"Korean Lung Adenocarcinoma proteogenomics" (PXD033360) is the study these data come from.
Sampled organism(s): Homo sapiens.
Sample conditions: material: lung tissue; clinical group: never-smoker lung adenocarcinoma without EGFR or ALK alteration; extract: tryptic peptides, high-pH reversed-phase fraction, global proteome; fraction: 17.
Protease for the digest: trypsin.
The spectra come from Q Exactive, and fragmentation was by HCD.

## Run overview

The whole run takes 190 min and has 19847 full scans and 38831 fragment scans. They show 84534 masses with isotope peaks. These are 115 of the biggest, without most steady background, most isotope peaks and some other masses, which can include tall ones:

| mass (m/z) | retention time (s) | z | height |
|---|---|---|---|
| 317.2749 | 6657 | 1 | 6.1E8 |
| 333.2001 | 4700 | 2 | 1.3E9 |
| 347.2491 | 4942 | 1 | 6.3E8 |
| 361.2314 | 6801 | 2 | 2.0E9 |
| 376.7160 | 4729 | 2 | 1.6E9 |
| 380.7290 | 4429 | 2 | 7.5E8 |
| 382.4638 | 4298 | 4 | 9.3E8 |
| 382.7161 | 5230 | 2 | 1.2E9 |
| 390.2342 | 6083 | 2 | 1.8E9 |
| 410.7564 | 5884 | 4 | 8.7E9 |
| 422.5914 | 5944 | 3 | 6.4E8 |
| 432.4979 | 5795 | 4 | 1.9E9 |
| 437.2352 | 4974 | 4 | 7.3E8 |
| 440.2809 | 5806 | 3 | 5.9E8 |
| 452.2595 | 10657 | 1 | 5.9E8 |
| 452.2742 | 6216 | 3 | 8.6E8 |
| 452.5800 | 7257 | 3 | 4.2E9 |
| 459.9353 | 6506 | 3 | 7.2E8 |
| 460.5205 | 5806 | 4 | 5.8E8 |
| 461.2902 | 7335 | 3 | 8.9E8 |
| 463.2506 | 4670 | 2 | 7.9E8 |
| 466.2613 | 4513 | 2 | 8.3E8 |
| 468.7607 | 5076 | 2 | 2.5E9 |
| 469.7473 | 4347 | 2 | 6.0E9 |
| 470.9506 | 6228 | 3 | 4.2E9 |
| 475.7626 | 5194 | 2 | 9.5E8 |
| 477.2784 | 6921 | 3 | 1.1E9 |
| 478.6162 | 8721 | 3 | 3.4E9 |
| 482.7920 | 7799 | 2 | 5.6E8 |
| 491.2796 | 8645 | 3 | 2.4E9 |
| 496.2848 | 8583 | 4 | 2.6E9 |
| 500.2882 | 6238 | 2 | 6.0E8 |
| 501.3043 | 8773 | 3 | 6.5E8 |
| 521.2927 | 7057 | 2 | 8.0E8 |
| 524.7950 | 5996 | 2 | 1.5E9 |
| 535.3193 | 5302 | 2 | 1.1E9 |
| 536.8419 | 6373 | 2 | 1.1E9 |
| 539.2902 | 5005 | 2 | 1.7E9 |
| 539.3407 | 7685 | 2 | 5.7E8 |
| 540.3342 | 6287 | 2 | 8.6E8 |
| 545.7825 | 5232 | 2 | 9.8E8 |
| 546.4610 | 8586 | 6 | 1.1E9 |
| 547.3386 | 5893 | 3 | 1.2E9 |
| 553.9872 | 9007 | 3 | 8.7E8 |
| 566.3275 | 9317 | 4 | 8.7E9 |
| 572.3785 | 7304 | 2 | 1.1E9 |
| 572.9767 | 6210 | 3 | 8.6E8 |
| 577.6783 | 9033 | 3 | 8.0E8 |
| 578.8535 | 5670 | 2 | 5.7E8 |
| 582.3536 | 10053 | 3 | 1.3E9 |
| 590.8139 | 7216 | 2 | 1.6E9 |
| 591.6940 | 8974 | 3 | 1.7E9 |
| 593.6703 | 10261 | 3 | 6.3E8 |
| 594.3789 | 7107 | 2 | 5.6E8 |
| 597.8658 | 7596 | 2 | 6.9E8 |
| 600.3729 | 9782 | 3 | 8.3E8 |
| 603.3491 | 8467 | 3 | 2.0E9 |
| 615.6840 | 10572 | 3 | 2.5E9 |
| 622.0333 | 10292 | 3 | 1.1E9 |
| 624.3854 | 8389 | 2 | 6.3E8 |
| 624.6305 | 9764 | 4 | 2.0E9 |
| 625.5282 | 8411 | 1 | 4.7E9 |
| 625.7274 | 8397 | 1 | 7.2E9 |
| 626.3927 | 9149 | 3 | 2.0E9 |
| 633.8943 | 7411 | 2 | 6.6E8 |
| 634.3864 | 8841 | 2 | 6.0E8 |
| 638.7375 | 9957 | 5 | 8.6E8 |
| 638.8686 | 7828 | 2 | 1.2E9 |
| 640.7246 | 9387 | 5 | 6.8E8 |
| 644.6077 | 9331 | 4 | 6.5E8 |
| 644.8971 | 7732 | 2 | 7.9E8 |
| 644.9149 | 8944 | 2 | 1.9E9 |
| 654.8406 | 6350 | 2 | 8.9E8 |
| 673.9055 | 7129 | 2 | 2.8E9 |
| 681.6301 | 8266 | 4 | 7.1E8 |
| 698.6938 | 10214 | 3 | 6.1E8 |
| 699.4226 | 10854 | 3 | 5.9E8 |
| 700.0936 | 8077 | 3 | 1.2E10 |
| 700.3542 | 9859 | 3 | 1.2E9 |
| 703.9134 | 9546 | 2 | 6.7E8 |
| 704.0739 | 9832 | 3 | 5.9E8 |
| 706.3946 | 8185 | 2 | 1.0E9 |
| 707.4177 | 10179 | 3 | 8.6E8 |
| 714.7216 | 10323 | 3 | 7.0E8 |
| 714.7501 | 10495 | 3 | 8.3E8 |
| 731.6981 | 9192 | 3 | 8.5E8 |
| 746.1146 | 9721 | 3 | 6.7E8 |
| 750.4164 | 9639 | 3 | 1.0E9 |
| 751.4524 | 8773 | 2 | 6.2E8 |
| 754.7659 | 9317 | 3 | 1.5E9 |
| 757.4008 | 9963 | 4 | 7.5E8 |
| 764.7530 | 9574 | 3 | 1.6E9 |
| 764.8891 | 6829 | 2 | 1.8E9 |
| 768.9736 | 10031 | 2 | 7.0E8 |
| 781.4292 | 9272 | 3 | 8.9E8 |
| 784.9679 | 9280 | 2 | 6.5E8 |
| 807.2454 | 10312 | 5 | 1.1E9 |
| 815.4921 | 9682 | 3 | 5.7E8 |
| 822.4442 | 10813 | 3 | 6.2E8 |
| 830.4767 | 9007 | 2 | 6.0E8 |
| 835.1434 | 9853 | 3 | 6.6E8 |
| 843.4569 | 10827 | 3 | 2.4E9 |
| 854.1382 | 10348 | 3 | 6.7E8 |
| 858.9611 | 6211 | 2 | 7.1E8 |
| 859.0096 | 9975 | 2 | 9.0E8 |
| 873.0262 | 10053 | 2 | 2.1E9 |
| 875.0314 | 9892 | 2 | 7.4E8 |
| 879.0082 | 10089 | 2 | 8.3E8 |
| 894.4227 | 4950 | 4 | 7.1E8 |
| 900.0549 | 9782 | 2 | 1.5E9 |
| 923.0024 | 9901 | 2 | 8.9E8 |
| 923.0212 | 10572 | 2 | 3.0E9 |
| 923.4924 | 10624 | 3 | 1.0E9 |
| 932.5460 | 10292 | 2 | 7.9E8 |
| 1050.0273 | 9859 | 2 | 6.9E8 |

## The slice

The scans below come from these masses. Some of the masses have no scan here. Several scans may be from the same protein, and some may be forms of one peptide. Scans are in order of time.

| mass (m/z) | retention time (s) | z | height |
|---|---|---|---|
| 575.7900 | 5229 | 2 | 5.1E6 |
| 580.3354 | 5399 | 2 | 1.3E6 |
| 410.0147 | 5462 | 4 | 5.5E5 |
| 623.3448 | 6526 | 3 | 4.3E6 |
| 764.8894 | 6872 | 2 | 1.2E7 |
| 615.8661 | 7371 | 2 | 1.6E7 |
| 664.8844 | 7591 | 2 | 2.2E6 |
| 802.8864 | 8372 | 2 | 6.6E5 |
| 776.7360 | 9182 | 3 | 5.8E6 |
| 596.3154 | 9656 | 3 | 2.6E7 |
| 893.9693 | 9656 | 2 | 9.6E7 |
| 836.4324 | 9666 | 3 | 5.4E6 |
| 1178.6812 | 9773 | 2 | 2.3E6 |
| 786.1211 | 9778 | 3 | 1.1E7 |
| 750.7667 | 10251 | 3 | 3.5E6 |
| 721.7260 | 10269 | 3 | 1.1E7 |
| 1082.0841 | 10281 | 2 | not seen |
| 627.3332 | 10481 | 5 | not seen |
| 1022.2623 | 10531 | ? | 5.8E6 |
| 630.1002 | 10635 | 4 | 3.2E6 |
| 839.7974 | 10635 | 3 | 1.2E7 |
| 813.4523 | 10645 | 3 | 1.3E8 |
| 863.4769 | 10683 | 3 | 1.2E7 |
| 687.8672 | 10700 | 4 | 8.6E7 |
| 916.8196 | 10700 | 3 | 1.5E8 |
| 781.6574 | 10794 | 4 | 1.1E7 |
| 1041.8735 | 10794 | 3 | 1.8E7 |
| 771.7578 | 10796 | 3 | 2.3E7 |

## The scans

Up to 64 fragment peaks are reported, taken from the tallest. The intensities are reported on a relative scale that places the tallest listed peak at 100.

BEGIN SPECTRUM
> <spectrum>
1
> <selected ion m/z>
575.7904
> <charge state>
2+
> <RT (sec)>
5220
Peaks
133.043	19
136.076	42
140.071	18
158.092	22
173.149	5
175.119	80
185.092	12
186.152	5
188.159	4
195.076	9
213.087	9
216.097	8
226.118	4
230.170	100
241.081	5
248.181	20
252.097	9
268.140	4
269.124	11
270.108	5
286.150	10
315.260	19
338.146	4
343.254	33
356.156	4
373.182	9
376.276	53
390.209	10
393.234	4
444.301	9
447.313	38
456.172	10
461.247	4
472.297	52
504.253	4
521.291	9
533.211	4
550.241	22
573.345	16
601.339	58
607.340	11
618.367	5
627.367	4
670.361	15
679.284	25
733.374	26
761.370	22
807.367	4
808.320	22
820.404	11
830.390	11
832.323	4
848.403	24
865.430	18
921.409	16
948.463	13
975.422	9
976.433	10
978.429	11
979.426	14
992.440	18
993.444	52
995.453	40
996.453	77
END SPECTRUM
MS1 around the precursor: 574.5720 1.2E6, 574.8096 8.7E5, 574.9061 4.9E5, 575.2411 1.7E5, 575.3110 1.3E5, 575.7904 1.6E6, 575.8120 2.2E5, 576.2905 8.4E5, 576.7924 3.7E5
Suggested sequence: (+229.16)-LEEC(+57.02)SQR
Est. probability: 0.99
Annotated peaks:
133.043  Imm-C(cam)
158.092  y1-NH3
175.119  y1
230.170  cleaved tag
286.150  y2-NH3
315.260  a1
343.254  b1
373.182  y3-NH3
390.209  y3
444.301  a2
472.297  b2
533.211  y4-NH3
550.241  y4
573.345  a3
601.339  b3
679.284  y5
733.374  a4
761.370  b4
808.320  y6
820.404  a5
830.390  b5-H2O
848.403  b5

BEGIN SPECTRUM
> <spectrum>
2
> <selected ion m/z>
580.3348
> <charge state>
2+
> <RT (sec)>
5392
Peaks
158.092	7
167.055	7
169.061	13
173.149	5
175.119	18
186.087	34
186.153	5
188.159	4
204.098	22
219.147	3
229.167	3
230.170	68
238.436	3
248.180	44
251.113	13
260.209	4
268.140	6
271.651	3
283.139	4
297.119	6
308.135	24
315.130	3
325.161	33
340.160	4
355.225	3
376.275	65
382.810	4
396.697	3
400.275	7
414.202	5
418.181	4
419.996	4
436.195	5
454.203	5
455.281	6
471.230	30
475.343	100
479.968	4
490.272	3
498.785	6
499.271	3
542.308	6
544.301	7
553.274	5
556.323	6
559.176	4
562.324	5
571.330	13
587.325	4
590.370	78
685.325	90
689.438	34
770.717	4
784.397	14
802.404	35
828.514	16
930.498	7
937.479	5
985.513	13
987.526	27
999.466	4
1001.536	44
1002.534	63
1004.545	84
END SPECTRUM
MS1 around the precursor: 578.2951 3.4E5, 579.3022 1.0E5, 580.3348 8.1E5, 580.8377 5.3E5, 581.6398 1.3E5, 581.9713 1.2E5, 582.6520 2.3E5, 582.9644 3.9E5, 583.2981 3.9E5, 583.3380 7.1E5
Suggested sequence: (+42.01)-SGQRVDVK(+229.16)
Est. probability: 0.99
Annotated peaks:
158.092  int(GQ-CO)
169.061  b2-H2O
186.087  int(GQ)
230.170  cleaved tag
297.119  b3-H2O
315.130  b3
376.275  y1
454.203  b4-NH3
471.230  b4
475.343  y2
553.274  b5-NH3
571.330  parent-H2O(2+)
590.370  y3
685.325  b6
689.438  y4
784.397  b7
828.514  y5-NH3

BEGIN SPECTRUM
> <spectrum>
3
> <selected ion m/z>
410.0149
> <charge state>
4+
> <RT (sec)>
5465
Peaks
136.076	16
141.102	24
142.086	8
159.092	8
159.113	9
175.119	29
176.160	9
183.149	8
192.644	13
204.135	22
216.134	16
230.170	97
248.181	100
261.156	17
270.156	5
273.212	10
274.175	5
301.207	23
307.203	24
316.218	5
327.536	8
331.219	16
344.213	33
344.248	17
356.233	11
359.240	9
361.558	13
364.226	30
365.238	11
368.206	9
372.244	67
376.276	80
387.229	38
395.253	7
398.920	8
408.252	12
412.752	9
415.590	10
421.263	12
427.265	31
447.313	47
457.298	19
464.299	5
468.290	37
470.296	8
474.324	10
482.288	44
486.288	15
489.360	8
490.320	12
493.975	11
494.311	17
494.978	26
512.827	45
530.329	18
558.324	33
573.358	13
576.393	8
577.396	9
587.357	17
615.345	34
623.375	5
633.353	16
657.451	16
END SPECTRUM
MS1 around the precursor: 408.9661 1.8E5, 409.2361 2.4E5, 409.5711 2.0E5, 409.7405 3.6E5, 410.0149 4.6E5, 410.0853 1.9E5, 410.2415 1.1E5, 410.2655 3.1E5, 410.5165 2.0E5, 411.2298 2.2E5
Suggested sequence: (+229.16)-NLRPNRPLAK(+229.16)
Est. probability: 0.99
Annotated peaks:
230.170  cleaved tag
307.203  b3(2+)
316.218  a1
327.536  b6(3+)
344.213  b1
368.206  int(RPN)
376.276  y1
412.752  b5(2+)
421.263  b9(3+)
447.313  y2
457.298  b2
464.299  y6(2+)
482.288  b6-NH3(2+)
512.827  y7(2+)
587.357  b8-NH3(2+)
657.451  y4

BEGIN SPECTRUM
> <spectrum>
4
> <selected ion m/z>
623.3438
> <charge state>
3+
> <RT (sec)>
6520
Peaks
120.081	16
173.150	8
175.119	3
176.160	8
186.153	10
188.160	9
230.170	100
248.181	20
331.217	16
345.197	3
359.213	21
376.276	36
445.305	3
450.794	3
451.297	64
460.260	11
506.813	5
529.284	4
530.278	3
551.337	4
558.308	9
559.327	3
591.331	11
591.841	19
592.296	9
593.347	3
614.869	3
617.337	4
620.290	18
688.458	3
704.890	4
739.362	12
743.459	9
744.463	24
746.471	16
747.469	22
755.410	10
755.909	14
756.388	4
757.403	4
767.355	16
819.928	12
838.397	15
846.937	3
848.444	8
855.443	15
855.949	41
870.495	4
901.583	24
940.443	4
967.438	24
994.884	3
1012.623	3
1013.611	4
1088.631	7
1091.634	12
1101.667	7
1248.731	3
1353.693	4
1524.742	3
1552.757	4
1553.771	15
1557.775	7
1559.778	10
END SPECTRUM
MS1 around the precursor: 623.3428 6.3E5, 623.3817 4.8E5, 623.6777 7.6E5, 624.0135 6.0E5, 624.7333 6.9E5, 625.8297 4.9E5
Suggested sequence: (+229.16)-ETC(+57.02)FAEE(-18.01)GK(+229.16)K(+229.16)
Est. probability: 0.85
Annotated peaks:
120.081  Imm-F
230.170  cleaved tag
331.217  a1
359.213  b1
376.276  y1
451.297  y4(2+)
460.260  b2
506.813  y5-H2O(2+)
551.337  y6(2+)
592.296  a3
617.337  parent-H2O(3+)
620.290  b3
704.890  y8(2+)
739.362  a4
755.410  y9(2+)
755.909  y9(2+)+i
767.355  b4
838.397  b5
901.583  y4
967.438  b6
1012.623  y5-H2O
1013.611  y5-NH3
1101.667  y6
1248.731  y7

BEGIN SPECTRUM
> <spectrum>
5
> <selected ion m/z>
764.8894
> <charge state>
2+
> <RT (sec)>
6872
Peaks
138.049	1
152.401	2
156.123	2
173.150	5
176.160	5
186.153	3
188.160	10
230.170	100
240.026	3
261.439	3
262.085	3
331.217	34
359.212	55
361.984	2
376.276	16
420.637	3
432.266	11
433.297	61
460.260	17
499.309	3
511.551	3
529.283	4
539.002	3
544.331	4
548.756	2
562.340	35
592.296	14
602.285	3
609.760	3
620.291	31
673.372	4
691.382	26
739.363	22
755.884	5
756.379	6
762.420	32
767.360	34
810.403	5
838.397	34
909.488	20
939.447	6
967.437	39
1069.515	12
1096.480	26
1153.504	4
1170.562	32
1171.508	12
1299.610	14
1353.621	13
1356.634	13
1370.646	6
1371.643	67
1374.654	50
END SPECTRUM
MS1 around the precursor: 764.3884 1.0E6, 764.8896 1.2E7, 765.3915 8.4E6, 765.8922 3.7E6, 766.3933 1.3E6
Compared with scan 4, the neutral mass is about 339.25 Da lighter. Shared peaks include scan 4's b1, b2, b3, b4, b5, b6 and y1. Shifted by that mass: that scan's y4 to 562.340 (y3 here), y6 to 762.420 (y5 here), y7 to 909.488 (y6 here).
Suggested sequence: (+229.16)-ETC(+57.02)FAEEGK(+229.16)
Est. probability: 0.99
Annotated peaks:
230.170  cleaved tag
262.085  int(TC(+57.02))
331.217  a1
359.212  b1
376.276  y1
432.266  a2
433.297  y2
460.260  b2
544.331  y3-H2O
562.340  y3
592.296  a3
602.285  b3-H2O
620.291  b3
673.372  y4-H2O
691.382  y4
739.363  a4
755.884  parent-H2O(2+)
756.379  parent-NH3(2+)
762.420  y5
767.360  b4
810.403  a5
838.397  b5
909.488  y6
939.447  a6
967.437  b6
1069.515  y7
1096.480  b7
1153.504  b8
1170.562  y8

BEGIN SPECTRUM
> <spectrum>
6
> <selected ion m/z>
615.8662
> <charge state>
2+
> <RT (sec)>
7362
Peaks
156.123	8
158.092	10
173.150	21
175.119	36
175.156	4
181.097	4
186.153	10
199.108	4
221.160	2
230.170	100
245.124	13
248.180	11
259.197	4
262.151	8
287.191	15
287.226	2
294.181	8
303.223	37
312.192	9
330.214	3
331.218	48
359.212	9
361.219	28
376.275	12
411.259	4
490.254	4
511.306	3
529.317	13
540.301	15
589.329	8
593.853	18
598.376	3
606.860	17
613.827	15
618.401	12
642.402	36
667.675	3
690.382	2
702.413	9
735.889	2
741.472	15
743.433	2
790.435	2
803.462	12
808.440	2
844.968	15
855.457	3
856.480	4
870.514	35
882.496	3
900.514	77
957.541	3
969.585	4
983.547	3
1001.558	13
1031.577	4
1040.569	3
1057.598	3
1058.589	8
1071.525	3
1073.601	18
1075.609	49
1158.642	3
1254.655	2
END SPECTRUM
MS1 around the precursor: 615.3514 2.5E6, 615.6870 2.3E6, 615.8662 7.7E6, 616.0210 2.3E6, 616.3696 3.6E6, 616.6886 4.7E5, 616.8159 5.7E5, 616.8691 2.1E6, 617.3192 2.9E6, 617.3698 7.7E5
Suggested sequence: (+229.16)-TPTLVEVSR
Est. probability: 0.99
Annotated peaks:
158.092  y1-NH3
175.119  y1
181.097  int(PT-H2O)
199.108  int(PT)
230.170  cleaved tag
245.124  y2-NH3
262.151  y2
294.181  int(PTL-H2O)
303.223  a1
312.192  int(PTL)
331.218  b1
361.219  y3
411.259  int(PTLV)
511.306  b3-H2O
529.317  b3
540.301  int(PTLVE)
589.329  y5
606.860  parent-H2O(2+)
642.402  b4
702.413  y6
741.472  b5
803.462  y7
870.514  b6
882.496  y8-H2O
900.514  y8
969.585  b7

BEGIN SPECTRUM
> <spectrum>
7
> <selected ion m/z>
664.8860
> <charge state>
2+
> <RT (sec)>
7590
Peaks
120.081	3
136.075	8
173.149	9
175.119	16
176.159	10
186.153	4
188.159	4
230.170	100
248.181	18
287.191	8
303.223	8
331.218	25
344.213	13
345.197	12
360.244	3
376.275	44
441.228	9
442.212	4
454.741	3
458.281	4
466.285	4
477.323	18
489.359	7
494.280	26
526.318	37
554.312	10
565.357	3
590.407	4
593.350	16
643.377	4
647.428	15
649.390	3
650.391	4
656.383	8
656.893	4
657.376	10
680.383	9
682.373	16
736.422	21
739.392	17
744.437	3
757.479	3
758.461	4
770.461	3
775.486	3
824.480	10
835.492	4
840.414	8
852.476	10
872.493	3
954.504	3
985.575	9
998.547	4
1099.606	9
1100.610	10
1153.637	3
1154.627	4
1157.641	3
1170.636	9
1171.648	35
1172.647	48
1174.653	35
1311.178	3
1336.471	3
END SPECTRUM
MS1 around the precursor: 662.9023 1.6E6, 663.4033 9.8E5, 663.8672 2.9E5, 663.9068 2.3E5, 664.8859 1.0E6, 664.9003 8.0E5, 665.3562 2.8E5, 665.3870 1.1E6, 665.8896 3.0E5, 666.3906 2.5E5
Suggested sequence: (+229.16)-TYVSC(+57.02)LK(+229.16)
Est. probability: 0.99
Annotated peaks:
136.075  Imm-Y
230.170  cleaved tag
303.223  a1
331.218  b1
376.275  y1
466.285  a2
489.359  y2
494.280  b2
565.357  a3
593.350  b3
649.390  y3
680.383  b4
736.422  y4
835.492  y5
840.414  b5
998.547  y6

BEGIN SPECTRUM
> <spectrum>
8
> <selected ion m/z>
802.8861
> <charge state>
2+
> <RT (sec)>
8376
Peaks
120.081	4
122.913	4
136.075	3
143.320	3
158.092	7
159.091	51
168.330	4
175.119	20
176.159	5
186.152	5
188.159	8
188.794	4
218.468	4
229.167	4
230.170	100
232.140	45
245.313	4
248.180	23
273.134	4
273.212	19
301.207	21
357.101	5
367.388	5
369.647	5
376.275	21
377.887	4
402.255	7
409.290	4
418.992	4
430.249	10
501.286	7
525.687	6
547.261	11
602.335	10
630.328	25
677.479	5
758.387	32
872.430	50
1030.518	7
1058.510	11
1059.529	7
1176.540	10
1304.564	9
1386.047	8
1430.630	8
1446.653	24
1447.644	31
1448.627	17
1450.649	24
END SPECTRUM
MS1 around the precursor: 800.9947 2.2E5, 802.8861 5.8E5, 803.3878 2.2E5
Suggested sequence: (+229.16)-AEAEQNWWEGR
Est. probability: 0.99
Annotated peaks:
158.092  y1-NH3
159.091  Imm-W
175.119  y1
230.170  cleaved tag
232.140  y2
273.212  a1
301.207  b1
402.255  a2
430.249  b2
501.286  b3
547.261  y4
602.335  a4
630.328  b4
758.387  b5
872.430  b6
1030.518  a7
1058.510  b7
1304.564  y10

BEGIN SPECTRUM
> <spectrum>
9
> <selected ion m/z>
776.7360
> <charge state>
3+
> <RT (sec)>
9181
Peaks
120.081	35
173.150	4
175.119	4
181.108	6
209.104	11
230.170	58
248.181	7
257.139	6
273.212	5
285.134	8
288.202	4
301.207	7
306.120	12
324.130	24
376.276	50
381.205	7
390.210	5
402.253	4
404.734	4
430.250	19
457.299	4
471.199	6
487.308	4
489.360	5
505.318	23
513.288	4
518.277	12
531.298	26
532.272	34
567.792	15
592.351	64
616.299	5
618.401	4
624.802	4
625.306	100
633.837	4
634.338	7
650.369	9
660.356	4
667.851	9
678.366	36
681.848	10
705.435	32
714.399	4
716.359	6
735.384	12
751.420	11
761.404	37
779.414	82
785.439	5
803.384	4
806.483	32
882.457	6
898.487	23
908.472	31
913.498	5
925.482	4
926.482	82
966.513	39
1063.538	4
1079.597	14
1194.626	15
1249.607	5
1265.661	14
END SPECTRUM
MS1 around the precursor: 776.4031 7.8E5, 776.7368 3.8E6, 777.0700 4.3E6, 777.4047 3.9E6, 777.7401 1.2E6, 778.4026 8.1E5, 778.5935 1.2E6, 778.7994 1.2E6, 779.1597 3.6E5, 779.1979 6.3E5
Suggested sequence: (+229.16)-AETFTFHADIC(+57.02)TLSEK(+229.16)
Est. probability: 0.99
Annotated peaks:
120.081  Imm-F
181.108  int(HA-CO)
209.104  int(HA)
230.170  cleaved tag
257.139  int(FH-CO)
273.212  a1
285.134  int(FH)
301.207  b1
324.130  int(HAD)
376.276  y1
402.253  a2
430.250  b2
471.199  int(FHAD)
487.308  y2-H2O
505.318  y2
513.288  b3-H2O
531.298  b3
532.272  b7(2+)
567.792  b8(2+)
592.351  y3
616.299  b9-H2O(2+)
625.306  b9(2+)
650.369  a4
660.356  b4-H2O
678.366  b4
681.848  b10(2+)
705.435  y4
751.420  a5
761.404  b5-H2O
779.414  b5
803.384  b12-H2O(2+)
806.483  y5
898.487  a6
908.472  b6-H2O
926.482  b6
966.513  y6
1063.538  b7
1079.597  y7
1194.626  y8
1249.607  b9
1265.661  y9

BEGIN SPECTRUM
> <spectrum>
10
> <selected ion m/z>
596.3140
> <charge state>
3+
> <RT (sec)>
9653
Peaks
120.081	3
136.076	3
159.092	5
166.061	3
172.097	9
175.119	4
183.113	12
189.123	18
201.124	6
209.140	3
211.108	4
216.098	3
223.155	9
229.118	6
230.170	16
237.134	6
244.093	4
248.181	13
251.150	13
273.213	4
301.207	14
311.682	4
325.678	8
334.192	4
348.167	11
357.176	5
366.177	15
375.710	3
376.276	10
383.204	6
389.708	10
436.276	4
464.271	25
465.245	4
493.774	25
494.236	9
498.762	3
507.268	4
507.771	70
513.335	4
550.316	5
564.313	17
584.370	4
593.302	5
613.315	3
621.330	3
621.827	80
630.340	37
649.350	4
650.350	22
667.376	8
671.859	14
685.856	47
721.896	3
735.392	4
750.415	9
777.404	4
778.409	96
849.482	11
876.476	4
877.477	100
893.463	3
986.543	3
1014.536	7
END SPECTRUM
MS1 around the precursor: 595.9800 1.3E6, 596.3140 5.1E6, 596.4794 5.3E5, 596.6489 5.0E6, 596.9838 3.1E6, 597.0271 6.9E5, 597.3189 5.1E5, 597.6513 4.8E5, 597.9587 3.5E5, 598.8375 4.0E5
Suggested sequence: (+229.16)-AYWQVHLDQVEVA
Est. probability: 0.99
Annotated peaks:
136.076  Imm-Y
159.092  Imm-W
189.123  y2
201.124  int(LD-CO)
209.140  int(VH-CO)
216.098  int(DQ-CO)
223.155  int(HL-CO)
229.118  int(LD)
230.170  cleaved tag
237.134  int(VH)
244.093  int(DQ)
251.150  int(HL)
273.213  a1
301.207  b1
357.176  int(LDQ)
366.177  int(HLD)
436.276  a2
464.271  b2
465.245  int(VHLD)
494.236  int(HLDQ)
498.762  b6-H2O(2+)
507.771  b6(2+)
564.313  b7(2+)
613.315  b8-NH3(2+)
621.827  b8(2+)
650.350  b3
685.856  b9(2+)
735.392  b10(2+)
750.415  a4
778.409  b4
849.482  a5
877.477  b5
986.543  a6
1014.536  b6

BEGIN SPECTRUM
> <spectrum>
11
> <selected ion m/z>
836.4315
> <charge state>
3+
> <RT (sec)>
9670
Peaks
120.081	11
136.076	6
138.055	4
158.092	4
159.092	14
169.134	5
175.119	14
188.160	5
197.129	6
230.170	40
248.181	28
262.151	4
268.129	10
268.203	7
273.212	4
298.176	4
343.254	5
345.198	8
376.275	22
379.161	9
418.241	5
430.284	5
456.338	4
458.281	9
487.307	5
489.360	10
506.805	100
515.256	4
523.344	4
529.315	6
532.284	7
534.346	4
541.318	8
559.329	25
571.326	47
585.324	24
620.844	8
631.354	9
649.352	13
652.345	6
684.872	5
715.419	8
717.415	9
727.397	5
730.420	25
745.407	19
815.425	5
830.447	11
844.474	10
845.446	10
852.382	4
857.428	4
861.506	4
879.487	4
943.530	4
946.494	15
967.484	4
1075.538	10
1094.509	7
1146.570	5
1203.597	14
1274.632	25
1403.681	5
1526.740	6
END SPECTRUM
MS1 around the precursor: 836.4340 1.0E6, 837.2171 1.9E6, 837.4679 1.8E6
Suggested sequence: (+229.16)-DITWVM(+15.99)LEAGAETDVVNSVGR
Est. probability: 0.90
Annotated peaks:
158.092  y1-NH3
159.092  Imm-W
175.119  y1
230.170  cleaved tag
345.198  b1
418.241  y4
430.284  a2
458.281  b2
515.256  y5-NH3
532.284  y5
541.318  b3-H2O
559.329  b3
631.354  y6
717.415  a4
727.397  b4-H2O
730.420  y7
745.407  b4
844.474  b5
845.446  y8
946.494  y9
1075.538  y10
1146.570  y11
1203.597  y12
1274.632  y13
1403.681  y14

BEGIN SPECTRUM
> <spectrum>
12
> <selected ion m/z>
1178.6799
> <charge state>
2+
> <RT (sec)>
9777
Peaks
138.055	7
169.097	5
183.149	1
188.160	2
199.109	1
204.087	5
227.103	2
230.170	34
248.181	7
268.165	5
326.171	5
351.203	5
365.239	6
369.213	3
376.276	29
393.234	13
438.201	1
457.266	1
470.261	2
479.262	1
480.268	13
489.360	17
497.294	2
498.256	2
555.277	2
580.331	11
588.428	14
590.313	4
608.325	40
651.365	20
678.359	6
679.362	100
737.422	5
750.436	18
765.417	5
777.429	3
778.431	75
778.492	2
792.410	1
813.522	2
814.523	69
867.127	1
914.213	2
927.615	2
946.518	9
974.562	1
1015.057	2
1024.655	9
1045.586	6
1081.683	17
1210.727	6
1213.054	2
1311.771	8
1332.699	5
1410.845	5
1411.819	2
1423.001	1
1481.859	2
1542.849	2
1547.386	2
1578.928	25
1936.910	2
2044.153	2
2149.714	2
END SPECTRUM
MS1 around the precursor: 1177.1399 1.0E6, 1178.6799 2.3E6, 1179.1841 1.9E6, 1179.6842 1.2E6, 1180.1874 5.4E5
Suggested sequence: (+229.16)-YSQAVPAVTEGPIPEVLK(+229.16)
Est. probability: 0.99
Annotated peaks:
169.097  int(PA)
199.109  int(PE-CO)
227.103  int(PE)
230.170  cleaved tag
268.165  int(AVP)
326.171  int(PEV)
365.239  a1
369.213  int(PAVT)
376.276  y1
393.234  b1
480.268  b2
489.360  y2
498.256  int(PAVTE)
555.277  int(PAVTEG)
580.331  a3
588.428  y3
590.313  b3-H2O
608.325  b3
651.365  a4
679.362  b4
750.436  a5
778.431  b5
814.523  y5
927.615  y6
946.518  b7
1024.655  y7
1045.586  b8
1081.683  y8
1210.727  y9
1311.771  y10
1332.699  b11
1410.845  y11
1542.849  b13
1578.928  y13

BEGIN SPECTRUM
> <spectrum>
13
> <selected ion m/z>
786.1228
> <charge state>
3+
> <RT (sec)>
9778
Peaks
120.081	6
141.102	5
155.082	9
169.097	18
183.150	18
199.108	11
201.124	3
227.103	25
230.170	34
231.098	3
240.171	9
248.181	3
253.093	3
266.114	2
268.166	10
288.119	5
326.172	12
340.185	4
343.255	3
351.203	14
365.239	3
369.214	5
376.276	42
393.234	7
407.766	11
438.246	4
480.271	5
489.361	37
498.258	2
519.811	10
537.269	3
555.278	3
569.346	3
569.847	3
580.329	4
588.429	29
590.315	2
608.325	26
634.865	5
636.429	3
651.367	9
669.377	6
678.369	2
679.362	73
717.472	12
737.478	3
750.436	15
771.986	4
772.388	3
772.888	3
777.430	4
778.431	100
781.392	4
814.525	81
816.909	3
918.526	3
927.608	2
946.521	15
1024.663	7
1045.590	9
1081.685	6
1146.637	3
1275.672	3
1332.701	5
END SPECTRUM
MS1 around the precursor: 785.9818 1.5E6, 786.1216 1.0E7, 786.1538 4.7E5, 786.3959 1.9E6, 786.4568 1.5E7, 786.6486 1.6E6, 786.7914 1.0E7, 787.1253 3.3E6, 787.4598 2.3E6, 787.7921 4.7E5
The same neutral mass as scan 12, at another charge and at about the same time. Recurring here: that scan's b11, y1, y2, y3, y5, y6, y7 and y8.
Suggested sequence: (+229.16)-YSQAVPAVTEGPIPEVLK(+229.16)
Est. probability: 0.99
Annotated peaks:
141.102  int(PA-CO)
155.082  int(GP)
169.097  int(PA)
199.108  int(PE-CO)
201.124  int(VT)
227.103  int(PE)
230.170  cleaved tag
231.098  int(TE)
268.166  int(AVP)
288.119  int(TEG)
326.172  int(PEV)
340.185  int(IPE)
365.239  a1
369.214  int(PAVT)
376.276  y1
393.234  b1
407.766  y5(2+)
480.271  b2
489.361  y2
498.258  int(PAVTE)
555.278  int(PAVTEG)
580.329  a3
588.429  y3
590.315  b3-H2O
608.325  b3
651.367  a4
679.362  b4
717.472  y4
750.436  a5
778.431  b5
814.525  y5
918.526  a7
927.608  y6
946.521  b7
1024.663  y7
1045.590  b8
1081.685  y8
1146.637  b9
1275.672  b10
1332.701  b11

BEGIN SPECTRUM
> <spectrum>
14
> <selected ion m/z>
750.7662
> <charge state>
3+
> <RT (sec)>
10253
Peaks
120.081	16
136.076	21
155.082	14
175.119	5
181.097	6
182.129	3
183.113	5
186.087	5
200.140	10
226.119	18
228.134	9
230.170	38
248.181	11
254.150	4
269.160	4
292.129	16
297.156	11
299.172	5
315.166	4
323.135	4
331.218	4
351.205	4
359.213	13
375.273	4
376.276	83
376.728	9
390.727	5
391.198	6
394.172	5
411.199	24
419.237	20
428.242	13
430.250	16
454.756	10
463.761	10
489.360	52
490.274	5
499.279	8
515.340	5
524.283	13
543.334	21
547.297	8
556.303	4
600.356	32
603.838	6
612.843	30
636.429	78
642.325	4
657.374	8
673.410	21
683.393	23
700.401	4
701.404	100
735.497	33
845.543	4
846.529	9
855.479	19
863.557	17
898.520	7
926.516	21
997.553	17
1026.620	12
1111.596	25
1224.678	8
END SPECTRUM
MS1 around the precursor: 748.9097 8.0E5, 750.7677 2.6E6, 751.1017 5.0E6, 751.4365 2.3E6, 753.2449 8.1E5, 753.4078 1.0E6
Suggested sequence: (+229.16)-EALGTPGAANLYQVFIK(+229.16)
Est. probability: 0.99
Annotated peaks:
120.081  Imm-F
136.076  Imm-Y
155.082  int(PG)
186.087  int(AN)
200.140  int(NL-CO)
226.119  int(PGA)
228.134  int(NL)
230.170  cleaved tag
292.129  int(YQ)
297.156  int(PGAA)
299.172  int(ANL)
331.218  a1
359.213  b1
376.276  y1
391.198  int(NLY)
411.199  int(PGAAN)
430.250  b2
489.360  y2
515.340  a3
524.283  int(PGAANL)
543.334  b3
600.356  b4
636.429  y3
673.410  a5
683.393  b5-H2O
701.404  b5
735.497  y4
846.529  y5-NH3
855.479  b7
863.557  y5
898.520  a8
926.516  b8
997.553  b9
1026.620  y6
1111.596  b10
1224.678  b11

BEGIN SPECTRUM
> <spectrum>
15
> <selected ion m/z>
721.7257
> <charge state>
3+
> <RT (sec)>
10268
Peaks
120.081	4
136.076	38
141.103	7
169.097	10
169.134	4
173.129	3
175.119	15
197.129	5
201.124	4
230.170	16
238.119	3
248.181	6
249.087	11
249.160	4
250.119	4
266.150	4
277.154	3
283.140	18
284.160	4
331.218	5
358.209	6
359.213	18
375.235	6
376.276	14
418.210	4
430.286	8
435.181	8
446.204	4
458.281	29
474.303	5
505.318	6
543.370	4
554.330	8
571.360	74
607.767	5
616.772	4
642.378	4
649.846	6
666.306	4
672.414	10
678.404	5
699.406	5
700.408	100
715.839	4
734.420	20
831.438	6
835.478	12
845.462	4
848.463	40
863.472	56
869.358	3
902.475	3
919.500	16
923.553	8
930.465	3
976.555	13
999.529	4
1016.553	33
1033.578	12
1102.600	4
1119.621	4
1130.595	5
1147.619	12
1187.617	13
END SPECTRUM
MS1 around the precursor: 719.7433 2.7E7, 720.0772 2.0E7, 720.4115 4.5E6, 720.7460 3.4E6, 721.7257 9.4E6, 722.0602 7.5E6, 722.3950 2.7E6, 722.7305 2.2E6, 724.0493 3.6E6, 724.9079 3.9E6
Suggested sequence: (+229.16)-EVLEYLGNPANYPVSIR
Est. probability: 0.99
Annotated peaks:
136.076  Imm-Y
141.103  int(PA-CO)
169.097  int(PA)
169.134  int(PV-CO)
173.129  int(SI-CO)
175.119  y1
197.129  int(PV)
201.124  int(SI)
230.170  cleaved tag
249.160  int(YL-CO)
266.150  int(PVS-H2O)
277.154  int(YL)
283.140  int(NPA)
284.160  int(PVS)
331.218  a1
358.209  y3-NH3
359.213  b1
375.235  y3
430.286  a2
446.204  int(PANY)
458.281  b2
474.303  y4
543.370  a3
554.330  y5-NH3
571.360  b3
672.414  a4
700.408  b4
734.420  y6
831.438  y7-NH3
835.478  a5
845.462  b5-H2O
848.463  y7
863.472  b5
902.475  y8-NH3
919.500  y8
976.555  b6
999.529  y9-NH3
1016.553  y9
1033.578  b7
1119.621  a8
1130.595  y10
1147.619  b8
1187.617  y11

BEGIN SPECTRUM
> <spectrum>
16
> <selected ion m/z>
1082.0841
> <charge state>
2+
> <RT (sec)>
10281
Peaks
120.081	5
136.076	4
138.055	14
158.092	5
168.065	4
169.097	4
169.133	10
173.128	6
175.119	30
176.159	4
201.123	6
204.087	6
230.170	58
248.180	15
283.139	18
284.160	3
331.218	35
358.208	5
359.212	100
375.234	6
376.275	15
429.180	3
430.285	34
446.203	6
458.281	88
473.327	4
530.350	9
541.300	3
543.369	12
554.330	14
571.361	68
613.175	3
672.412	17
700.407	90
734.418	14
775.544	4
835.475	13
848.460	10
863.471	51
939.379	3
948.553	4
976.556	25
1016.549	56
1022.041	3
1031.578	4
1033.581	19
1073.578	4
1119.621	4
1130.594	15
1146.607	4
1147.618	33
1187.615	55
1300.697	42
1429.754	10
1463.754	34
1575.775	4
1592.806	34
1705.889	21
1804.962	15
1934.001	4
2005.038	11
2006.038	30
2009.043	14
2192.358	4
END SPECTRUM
The same neutral mass as scan 15, in a different charge state and at about the same time. The peaks in common include scan 15's b8, y1, y3, y6, y7, y9, y10 and y11.
Suggested sequence: (+229.16)-EVLEYLGNPANYPVSIR
Est. probability: 0.99
Annotated peaks:
136.076  Imm-Y
158.092  y1-NH3
169.097  int(PA)
173.128  int(SI-CO)
175.119  y1
201.123  int(SI)
230.170  cleaved tag
283.139  int(NPA)
284.160  int(PVS)
331.218  a1
358.208  y3-NH3
359.212  b1
375.234  y3
430.285  a2
446.203  int(PANY)
458.281  b2
543.369  a3
554.330  y5-NH3
571.361  b3
672.412  a4
700.407  b4
734.418  y6
835.475  a5
848.460  y7
863.471  b5
948.553  a6
976.556  b6
1016.549  y9
1033.581  b7
1073.578  parent-NH3(2+)
1119.621  a8
1130.594  y10
1147.618  b8
1187.615  y11
1300.697  y12
1429.754  b11
1463.754  y13
1575.775  b12-NH3
1592.806  b12
1705.889  y15
1804.962  y16

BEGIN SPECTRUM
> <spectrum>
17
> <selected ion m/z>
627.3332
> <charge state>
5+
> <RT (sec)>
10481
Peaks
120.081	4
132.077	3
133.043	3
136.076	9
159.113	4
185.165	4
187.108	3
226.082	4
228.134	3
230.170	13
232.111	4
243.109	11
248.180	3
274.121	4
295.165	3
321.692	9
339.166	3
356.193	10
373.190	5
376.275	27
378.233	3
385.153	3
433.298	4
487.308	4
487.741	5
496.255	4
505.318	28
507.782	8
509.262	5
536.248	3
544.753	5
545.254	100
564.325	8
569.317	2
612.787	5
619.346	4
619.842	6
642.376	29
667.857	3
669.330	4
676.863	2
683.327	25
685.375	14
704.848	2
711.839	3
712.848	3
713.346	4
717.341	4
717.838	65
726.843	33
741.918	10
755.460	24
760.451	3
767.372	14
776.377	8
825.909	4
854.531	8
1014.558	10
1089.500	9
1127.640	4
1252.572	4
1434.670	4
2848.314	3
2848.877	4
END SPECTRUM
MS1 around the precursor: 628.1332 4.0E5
Suggested sequence: (+229.16)-RMPC(+57.02)AEDYLSVVLNQLC(+57.02)VLHEK(+229.16)
Est. probability: 0.99
Annotated peaks:
133.043  Imm-C(cam)
136.076  Imm-Y
159.113  int(SV-CO)
187.108  int(SV)
228.134  int(LN)
230.170  cleaved tag
243.109  int(NQ)
274.121  int(LC(+57.02))
321.692  y3(2+)
356.193  int(LNQ)
373.190  int(LC(+57.02)V)
376.275  y1
378.233  y4(2+)
487.308  y2-H2O
487.741  b6(2+)
505.318  y2
507.782  y6(2+)
536.248  b7-H2O(2+)
545.254  b7(2+)
564.325  y7(2+)
619.346  y8-H2O(2+)
619.842  y8-NH3(2+)
642.376  y3
676.863  y9-NH3(2+)
683.327  b9(2+)
685.375  y9(2+)
717.838  b10-H2O(2+)
726.843  b10(2+)
741.918  y10(2+)
755.460  y4
767.372  b11-H2O(2+)
776.377  b11(2+)
825.909  b12(2+)
854.531  y5
1014.558  y6
1089.500  b7
1127.640  y7
1252.572  b8
1434.670  b10-H2O

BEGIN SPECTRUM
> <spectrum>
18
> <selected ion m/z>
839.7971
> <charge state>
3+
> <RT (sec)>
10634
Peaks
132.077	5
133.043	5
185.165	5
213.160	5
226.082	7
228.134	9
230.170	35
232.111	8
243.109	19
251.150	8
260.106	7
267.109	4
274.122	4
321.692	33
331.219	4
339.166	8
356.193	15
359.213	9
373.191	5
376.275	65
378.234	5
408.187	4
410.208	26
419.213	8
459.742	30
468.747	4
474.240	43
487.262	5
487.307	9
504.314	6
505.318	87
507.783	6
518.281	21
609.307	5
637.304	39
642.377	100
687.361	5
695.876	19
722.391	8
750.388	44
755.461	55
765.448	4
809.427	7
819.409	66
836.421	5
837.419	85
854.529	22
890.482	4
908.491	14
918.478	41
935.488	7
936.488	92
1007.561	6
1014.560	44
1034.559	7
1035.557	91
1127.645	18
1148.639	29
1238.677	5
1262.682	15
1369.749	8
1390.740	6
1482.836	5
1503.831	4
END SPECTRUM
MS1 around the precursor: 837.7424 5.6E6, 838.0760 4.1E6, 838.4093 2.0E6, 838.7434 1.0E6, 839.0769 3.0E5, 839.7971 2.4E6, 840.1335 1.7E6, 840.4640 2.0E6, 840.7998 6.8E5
Compared with scan 17, the neutral mass is about 615.26 Da lighter. The peaks in common include scan 17's y3, y3(2+), y4, y4(2+), y5, y6, y6(2+) and y7. Shifted by that mass: that scan's b7 to 474.240 (b2 here), b8 to 637.304 (b3 here).
Suggested sequence: (+229.16)-EDYLSVVLNQLC(+57.02)VLHEK(+229.16)
Est. probability: 0.99
Annotated peaks:
133.043  Imm-C(cam)
185.165  int(VL-CO)
213.160  int(VL)
228.134  int(LN)
230.170  cleaved tag
232.111  int(C(+57.02)V-CO)
243.109  int(NQ)
251.150  int(LH)
260.106  int(C(+57.02)V)
267.109  int(HE)
274.122  int(LC(+57.02))
321.692  y3(2+)
331.219  a1
356.193  int(LNQ)
359.213  b1
373.191  int(LC(+57.02)V)
376.275  y1
378.234  y4(2+)
474.240  b2
487.307  y2-H2O
505.318  y2
507.783  y6(2+)
609.307  a3
637.304  b3
642.377  y3
722.391  a4
750.388  b4
755.461  y4
809.427  a5
819.409  b5-H2O
837.419  b5
854.529  y5
908.491  a6
918.478  b6-H2O
936.488  b6
1007.561  a7
1014.560  y6
1035.557  b7
1127.645  y7
1148.639  b8
1238.677  y8-NH3
1262.682  b9
1369.749  y9
1390.740  b10
1482.836  y10
1503.831  b11

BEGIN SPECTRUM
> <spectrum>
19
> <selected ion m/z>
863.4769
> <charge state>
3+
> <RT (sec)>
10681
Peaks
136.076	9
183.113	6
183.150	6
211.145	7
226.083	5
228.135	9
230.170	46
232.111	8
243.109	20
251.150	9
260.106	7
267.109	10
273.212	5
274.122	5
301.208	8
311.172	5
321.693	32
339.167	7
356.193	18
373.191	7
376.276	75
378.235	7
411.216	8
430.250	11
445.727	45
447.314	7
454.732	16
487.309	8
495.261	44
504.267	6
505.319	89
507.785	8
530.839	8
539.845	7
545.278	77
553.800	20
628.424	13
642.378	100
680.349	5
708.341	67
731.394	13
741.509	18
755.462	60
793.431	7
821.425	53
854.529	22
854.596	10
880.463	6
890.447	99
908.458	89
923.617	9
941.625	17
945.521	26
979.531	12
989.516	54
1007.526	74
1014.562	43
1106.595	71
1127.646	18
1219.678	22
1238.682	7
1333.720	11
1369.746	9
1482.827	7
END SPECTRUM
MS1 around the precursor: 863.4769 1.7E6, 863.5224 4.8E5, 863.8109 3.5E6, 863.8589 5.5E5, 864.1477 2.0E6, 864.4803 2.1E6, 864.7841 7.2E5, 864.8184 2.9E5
Against scan 18, this peptide measures about 71.04 Da heavier. Shared peaks include that scan's y4, y4(2+), y5, y6, y6(2+), y7, y9 and y10. Shifted by that mass: scan 18's b1 to 430.250 (b2 here), b2 to 545.278 (b3 here), b3 to 708.341 (b4 here), b4 to 821.425 (b5 here), b5 to 908.458 (b6 here).
Suggested sequence: (+229.16)-AEDYLSVVLNQLC(+57.02)VLHEK(+229.16)
Est. probability: 0.99
Annotated peaks:
136.076  Imm-Y
228.135  int(LN)
230.170  cleaved tag
232.111  int(C(+57.02)V-CO)
243.109  int(NQ)
251.150  int(LH)
260.106  int(C(+57.02)V)
267.109  int(HE)
273.212  a1
274.122  int(LC(+57.02))
301.208  b1
321.693  y3(2+)
356.193  int(LNQ)
373.191  int(LC(+57.02)V)
376.276  y1
378.235  y4(2+)
430.250  b2
487.309  y2-H2O
505.319  y2
507.785  y6(2+)
545.278  b3
642.378  y3
680.349  a4
708.341  b4
755.462  y4
793.431  a5
821.425  b5
854.529  y5
880.463  a6
890.447  b6-H2O
908.458  b6
979.531  a7
989.516  b7-H2O
1007.526  b7
1014.562  y6
1106.595  b8
1127.646  y7
1219.678  b9
1238.682  y8-NH3
1333.720  b10
1369.746  y9
1482.827  y10

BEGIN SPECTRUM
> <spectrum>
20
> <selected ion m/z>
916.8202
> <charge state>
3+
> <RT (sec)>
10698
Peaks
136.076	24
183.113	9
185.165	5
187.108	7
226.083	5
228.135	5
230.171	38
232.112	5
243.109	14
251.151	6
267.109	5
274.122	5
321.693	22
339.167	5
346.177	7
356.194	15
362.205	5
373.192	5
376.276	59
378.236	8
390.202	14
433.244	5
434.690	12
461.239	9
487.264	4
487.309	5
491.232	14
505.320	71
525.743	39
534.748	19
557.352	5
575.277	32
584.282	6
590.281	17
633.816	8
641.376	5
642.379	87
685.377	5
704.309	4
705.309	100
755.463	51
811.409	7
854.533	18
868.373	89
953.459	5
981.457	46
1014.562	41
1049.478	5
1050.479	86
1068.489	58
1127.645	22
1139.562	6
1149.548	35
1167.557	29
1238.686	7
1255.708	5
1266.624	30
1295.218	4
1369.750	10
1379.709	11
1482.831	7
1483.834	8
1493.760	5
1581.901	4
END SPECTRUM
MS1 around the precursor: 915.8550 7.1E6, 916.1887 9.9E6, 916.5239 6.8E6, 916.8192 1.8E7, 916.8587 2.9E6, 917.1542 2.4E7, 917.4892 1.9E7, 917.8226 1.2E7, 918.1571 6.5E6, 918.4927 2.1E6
Relative to scan 19, this peptide measures about 160.03 Da heavier. Shared peaks include that scan's y3(2+), y4, y4(2+), y5, y6, y7, y9 and y10. Shifted by that mass: that scan's b1 to 461.239 (b2 here), b2 to 590.281 (b3 here), b3 to 705.309 (b4 here), b4 to 868.373 (b5 here), b5 to 981.457 (b6 here).
Suggested sequence: (+229.16)-C(+57.02)AEDYLSVVLNQLC(+57.02)VLHEK(+229.16)
Est. probability: 0.99
Annotated peaks:
136.076  Imm-Y
187.108  int(SV)
228.135  int(LN)
230.171  cleaved tag
243.109  int(NQ)
251.151  int(LH)
267.109  int(HE)
274.122  int(LC(+57.02))
321.693  y3(2+)
356.194  int(LNQ)
362.205  a1
373.192  int(LC(+57.02)V)
376.276  y1
378.236  y4(2+)
390.202  b1
433.244  a2
461.239  b2
487.309  y2-H2O
505.320  y2
590.281  b3
642.379  y3
685.377  y9(2+)
705.309  b4
755.463  y4
854.533  y5
868.373  b5
953.459  a6
981.457  b6
1014.562  y6
1050.479  b7-H2O
1068.489  b7
1127.645  y7
1139.562  a8
1149.548  b8-H2O
1167.557  b8
1238.686  y8-NH3
1255.708  y8
1266.624  b9
1369.750  y9
1379.709  b10
1482.831  y10
1483.834  y10+i
1493.760  b11
1581.901  y11

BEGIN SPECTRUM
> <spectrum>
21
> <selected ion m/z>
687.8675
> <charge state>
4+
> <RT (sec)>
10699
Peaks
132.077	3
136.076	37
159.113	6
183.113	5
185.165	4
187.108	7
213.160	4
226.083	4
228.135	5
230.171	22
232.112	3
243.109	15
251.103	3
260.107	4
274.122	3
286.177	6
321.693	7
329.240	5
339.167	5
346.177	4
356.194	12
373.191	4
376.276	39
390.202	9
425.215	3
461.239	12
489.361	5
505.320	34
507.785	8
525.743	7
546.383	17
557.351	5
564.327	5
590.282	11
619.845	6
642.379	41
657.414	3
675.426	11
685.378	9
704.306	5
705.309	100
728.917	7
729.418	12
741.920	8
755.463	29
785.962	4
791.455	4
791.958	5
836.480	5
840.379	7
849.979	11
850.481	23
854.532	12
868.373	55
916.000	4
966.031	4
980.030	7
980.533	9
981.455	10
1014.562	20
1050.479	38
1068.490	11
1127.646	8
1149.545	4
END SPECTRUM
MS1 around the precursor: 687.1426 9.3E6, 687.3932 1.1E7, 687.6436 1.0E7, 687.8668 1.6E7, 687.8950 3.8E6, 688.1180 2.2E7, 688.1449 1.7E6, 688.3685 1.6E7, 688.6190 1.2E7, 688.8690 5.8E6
Same neutral mass as scan 20, at another charge and at about the same time. The peaks in common include that scan's y2, y3, y3(2+), y4, y5, y6, y7 and y9(2+).
Suggested sequence: (+229.16)-C(+57.02)AEDYLSVVLNQLC(+57.02)VLHEK(+229.16)
Est. probability: 0.99
Annotated peaks:
136.076  Imm-Y
159.113  int(SV-CO)
185.165  int(VL-CO)
187.108  int(SV)
213.160  int(VL)
228.135  int(LN)
230.171  cleaved tag
232.112  int(C(+57.02)V-CO)
243.109  int(NQ)
260.107  int(C(+57.02)V)
274.122  int(LC(+57.02))
286.177  int(SVV)
321.693  y3(2+)
356.194  int(LNQ)
373.191  int(LC(+57.02)V)
376.276  y1
390.202  b1
461.239  b2
505.320  y2
507.785  y6(2+)
564.327  y7(2+)
590.282  b3
619.845  y8-NH3(2+)
642.379  y3
685.378  y9(2+)
705.309  b4
741.920  y10(2+)
755.463  y4
791.455  y11(2+)
791.958  y11(2+)+i
840.379  a5
854.532  y5
868.373  b5
981.455  b6
1014.562  y6
1050.479  b7-H2O
1068.490  b7
1127.646  y7
1149.545  b8-H2O

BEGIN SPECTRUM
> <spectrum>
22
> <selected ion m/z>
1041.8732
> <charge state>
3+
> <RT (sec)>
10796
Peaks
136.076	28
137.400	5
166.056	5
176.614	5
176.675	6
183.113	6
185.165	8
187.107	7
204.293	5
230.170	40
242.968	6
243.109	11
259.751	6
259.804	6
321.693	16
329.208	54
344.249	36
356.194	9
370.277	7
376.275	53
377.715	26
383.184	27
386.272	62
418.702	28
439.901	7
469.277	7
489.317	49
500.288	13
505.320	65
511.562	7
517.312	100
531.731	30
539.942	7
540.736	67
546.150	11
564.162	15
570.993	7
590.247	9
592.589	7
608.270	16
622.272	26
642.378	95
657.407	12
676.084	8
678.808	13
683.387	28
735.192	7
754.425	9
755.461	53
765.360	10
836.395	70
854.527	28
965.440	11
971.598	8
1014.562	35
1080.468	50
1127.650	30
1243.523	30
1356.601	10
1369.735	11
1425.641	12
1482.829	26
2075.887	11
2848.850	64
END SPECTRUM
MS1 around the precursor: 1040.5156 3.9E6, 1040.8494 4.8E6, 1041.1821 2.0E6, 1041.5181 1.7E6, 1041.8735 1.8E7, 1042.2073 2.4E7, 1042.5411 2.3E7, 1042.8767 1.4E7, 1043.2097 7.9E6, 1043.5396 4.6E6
Relative to scan 17, the neutral mass is about 9.03 Da lighter. The peaks in common include scan 17's y1, y2, y3, y3(2+), y4, y5, y6 and y7. Moved by the same mass, divided by the ion's charge: scan 17's b7 to 1080.468, b7(2+) to 540.736, b8 to 1243.523, b9(2+) to 678.808.
Suggested sequence: (+229.16)-RMPC(+47.98)AEDYLSVVLNQLC(+57.02)VLHEK(+229.16)
Est. probability: 0.90
Annotated peaks:
136.076  Imm-Y
187.107  int(SV)
230.170  cleaved tag
243.109  int(NQ)
321.693  y3(2+)
356.194  int(LNQ)
376.275  y1
383.184  b4(2+)
386.272  b1
418.702  b5(2+)
469.277  int(LNQL)
489.317  a2
500.288  b2-NH3
505.320  y2
517.312  b2
531.731  b7-H2O(2+)
540.736  b7(2+)
564.162  int(PC(+47.98)AED)
622.272  b8(2+)
642.378  y3
678.808  b9(2+)
755.461  y4
765.360  b4
836.395  b5
854.527  y5
965.440  b6
1014.562  y6
1080.468  b7
1127.650  y7
1243.523  b8
1356.601  b9
1369.735  y9
1425.641  b10-H2O
1482.829  y10

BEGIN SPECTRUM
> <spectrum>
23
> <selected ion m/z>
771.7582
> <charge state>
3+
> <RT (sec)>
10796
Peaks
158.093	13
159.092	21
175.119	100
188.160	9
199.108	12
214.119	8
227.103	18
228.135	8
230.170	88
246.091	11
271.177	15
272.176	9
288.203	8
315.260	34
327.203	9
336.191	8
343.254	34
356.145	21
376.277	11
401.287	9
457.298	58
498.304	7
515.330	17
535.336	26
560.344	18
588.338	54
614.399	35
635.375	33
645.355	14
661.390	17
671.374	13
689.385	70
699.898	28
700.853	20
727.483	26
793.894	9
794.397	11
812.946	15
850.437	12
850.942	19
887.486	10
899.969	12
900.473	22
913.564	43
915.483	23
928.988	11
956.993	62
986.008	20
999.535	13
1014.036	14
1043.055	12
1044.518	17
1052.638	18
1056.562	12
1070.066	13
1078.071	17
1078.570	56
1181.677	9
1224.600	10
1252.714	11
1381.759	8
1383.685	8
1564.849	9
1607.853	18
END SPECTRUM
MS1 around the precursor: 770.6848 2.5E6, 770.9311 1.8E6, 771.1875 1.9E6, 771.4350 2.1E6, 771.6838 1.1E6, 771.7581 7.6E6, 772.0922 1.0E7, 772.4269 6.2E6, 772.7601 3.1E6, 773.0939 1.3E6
Suggested sequence: (+229.16)-LNMTPEEAERWIVNLIR
Est. probability: 0.99
Annotated peaks:
158.093  y1-NH3
159.092  Imm-W
175.119  y1
199.108  int(TP)
214.119  int(VN)
227.103  int(PE)
228.135  int(NL)
230.170  cleaved tag
246.091  int(NM)
271.177  y2-NH3
288.203  y2
315.260  a1
327.203  int(IVN)
343.254  b1
356.145  int(PEE)
401.287  y3
457.298  b2
498.304  y4-NH3
515.330  y4
535.336  y8(2+)
560.344  a3
588.338  b3
614.399  y5
635.375  y10(2+)
661.390  a4
671.374  b4-H2O
689.385  b4
699.898  y11(2+)
700.853  b10(2+)
727.483  y6
793.894  b11(2+)
794.397  b11(2+)+i
812.946  y13(2+)
850.437  b12(2+)
850.942  b12(2+)+i
887.486  a6
899.969  b13(2+)
900.473  b13(2+)+i
913.564  y7
915.483  b6
928.988  y15(2+)
956.993  b14(2+)
986.008  y16(2+)
1044.518  b7
1052.638  y8-NH3
1181.677  y9-NH3
1252.714  y10-NH3
1381.759  y11-NH3
1383.685  b10-NH3
1607.853  y13-NH3

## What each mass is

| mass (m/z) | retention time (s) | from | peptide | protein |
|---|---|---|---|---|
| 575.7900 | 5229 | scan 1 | (+229.16)-LEEC(+57.02)SQR | VAV1 |
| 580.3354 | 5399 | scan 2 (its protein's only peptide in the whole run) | (+42.01)-SGQRVDVK(+229.16) | RAB24 (rests on one peptide) |
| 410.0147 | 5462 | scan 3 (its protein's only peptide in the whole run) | (+229.16)-NLRPNRPLAK(+229.16) | TRIM11 (rests on one peptide) |
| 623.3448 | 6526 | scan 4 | (+229.16)-ETC(+57.02)FAEE(-18.01)GK(+229.16)K(+229.16) | ALB |
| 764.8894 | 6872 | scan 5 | (+229.16)-ETC(+57.02)FAEEGK(+229.16) | ALB |
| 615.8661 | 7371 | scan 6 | (+229.16)-TPTLVEVSR | ALB |
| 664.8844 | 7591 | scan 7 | (+229.16)-TYVSC(+57.02)LK(+229.16) | AKAP1 |
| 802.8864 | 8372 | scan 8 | (+229.16)-AEAEQNWWEGR | VAV1 |
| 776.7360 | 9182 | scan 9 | (+229.16)-AETFTFHADIC(+57.02)TLSEK(+229.16) | ALB |
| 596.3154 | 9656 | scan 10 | (+229.16)-AYWQVHLDQVEVA | CTSD |
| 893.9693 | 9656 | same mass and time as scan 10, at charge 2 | (+229.16)-AYWQVHLDQVEVA | CTSD |
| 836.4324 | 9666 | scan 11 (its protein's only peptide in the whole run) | (+229.16)-DITWVM(+15.99)LEAGAETDVVNSVGR | ANKMY2 (rests on one peptide) |
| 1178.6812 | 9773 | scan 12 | (+229.16)-YSQAVPAVTEGPIPEVLK(+229.16) | CTSD |
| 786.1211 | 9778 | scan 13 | (+229.16)-YSQAVPAVTEGPIPEVLK(+229.16) | CTSD |
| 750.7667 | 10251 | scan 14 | (+229.16)-EALGTPGAANLYQVFIK(+229.16) | VAV1 |
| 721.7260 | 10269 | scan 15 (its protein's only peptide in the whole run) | (+229.16)-EVLEYLGNPANYPVSIR | TRAPPC4 (rests on one peptide) |
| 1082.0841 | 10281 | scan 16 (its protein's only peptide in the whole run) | (+229.16)-EVLEYLGNPANYPVSIR | TRAPPC4 (rests on one peptide) |
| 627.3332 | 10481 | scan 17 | (+229.16)-RMPC(+57.02)AEDYLSVVLNQLC(+57.02)VLHEK(+229.16) | ALB |
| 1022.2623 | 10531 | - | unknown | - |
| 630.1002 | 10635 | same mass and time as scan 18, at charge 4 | (+229.16)-EDYLSVVLNQLC(+57.02)VLHEK(+229.16) | ALB |
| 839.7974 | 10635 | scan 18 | (+229.16)-EDYLSVVLNQLC(+57.02)VLHEK(+229.16) | ALB |
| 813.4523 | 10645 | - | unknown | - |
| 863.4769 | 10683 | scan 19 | (+229.16)-AEDYLSVVLNQLC(+57.02)VLHEK(+229.16) | ALB |
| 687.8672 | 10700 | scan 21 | (+229.16)-C(+57.02)AEDYLSVVLNQLC(+57.02)VLHEK(+229.16) | ALB |
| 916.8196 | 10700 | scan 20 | (+229.16)-C(+57.02)AEDYLSVVLNQLC(+57.02)VLHEK(+229.16) | ALB |
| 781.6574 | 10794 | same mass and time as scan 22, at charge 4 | (+229.16)-RMPC(+47.98)AEDYLSVVLNQLC(+57.02)VLHEK(+229.16) | ALB |
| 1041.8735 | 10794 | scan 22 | (+229.16)-RMPC(+47.98)AEDYLSVVLNQLC(+57.02)VLHEK(+229.16) | ALB |
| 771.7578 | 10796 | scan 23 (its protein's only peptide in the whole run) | (+229.16)-LNMTPEEAERWIVNLIR | EIF3E (rests on one peptide) |

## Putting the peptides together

- Scans 1, 8 and 14: 3 peptides of Proto-oncogene vav (VAV1, P15498). These scans cover residues 256-272, 308-314 and 630-640 of its 845 residues.
- Scans 4, 5, 6, 9, 17, 18, 19, 20, 21 and 22: 8 peptides of Albumin (ALB, P02768). These scans cover residues 444-452, 469-490, 528-543 and 589-598 of its 609 residues.
- Scans 10, 12 and 13: 2 peptides of Cathepsin D (CTSD, P07339). These scans cover residues 55-72 and 268-280 of its 412 residues.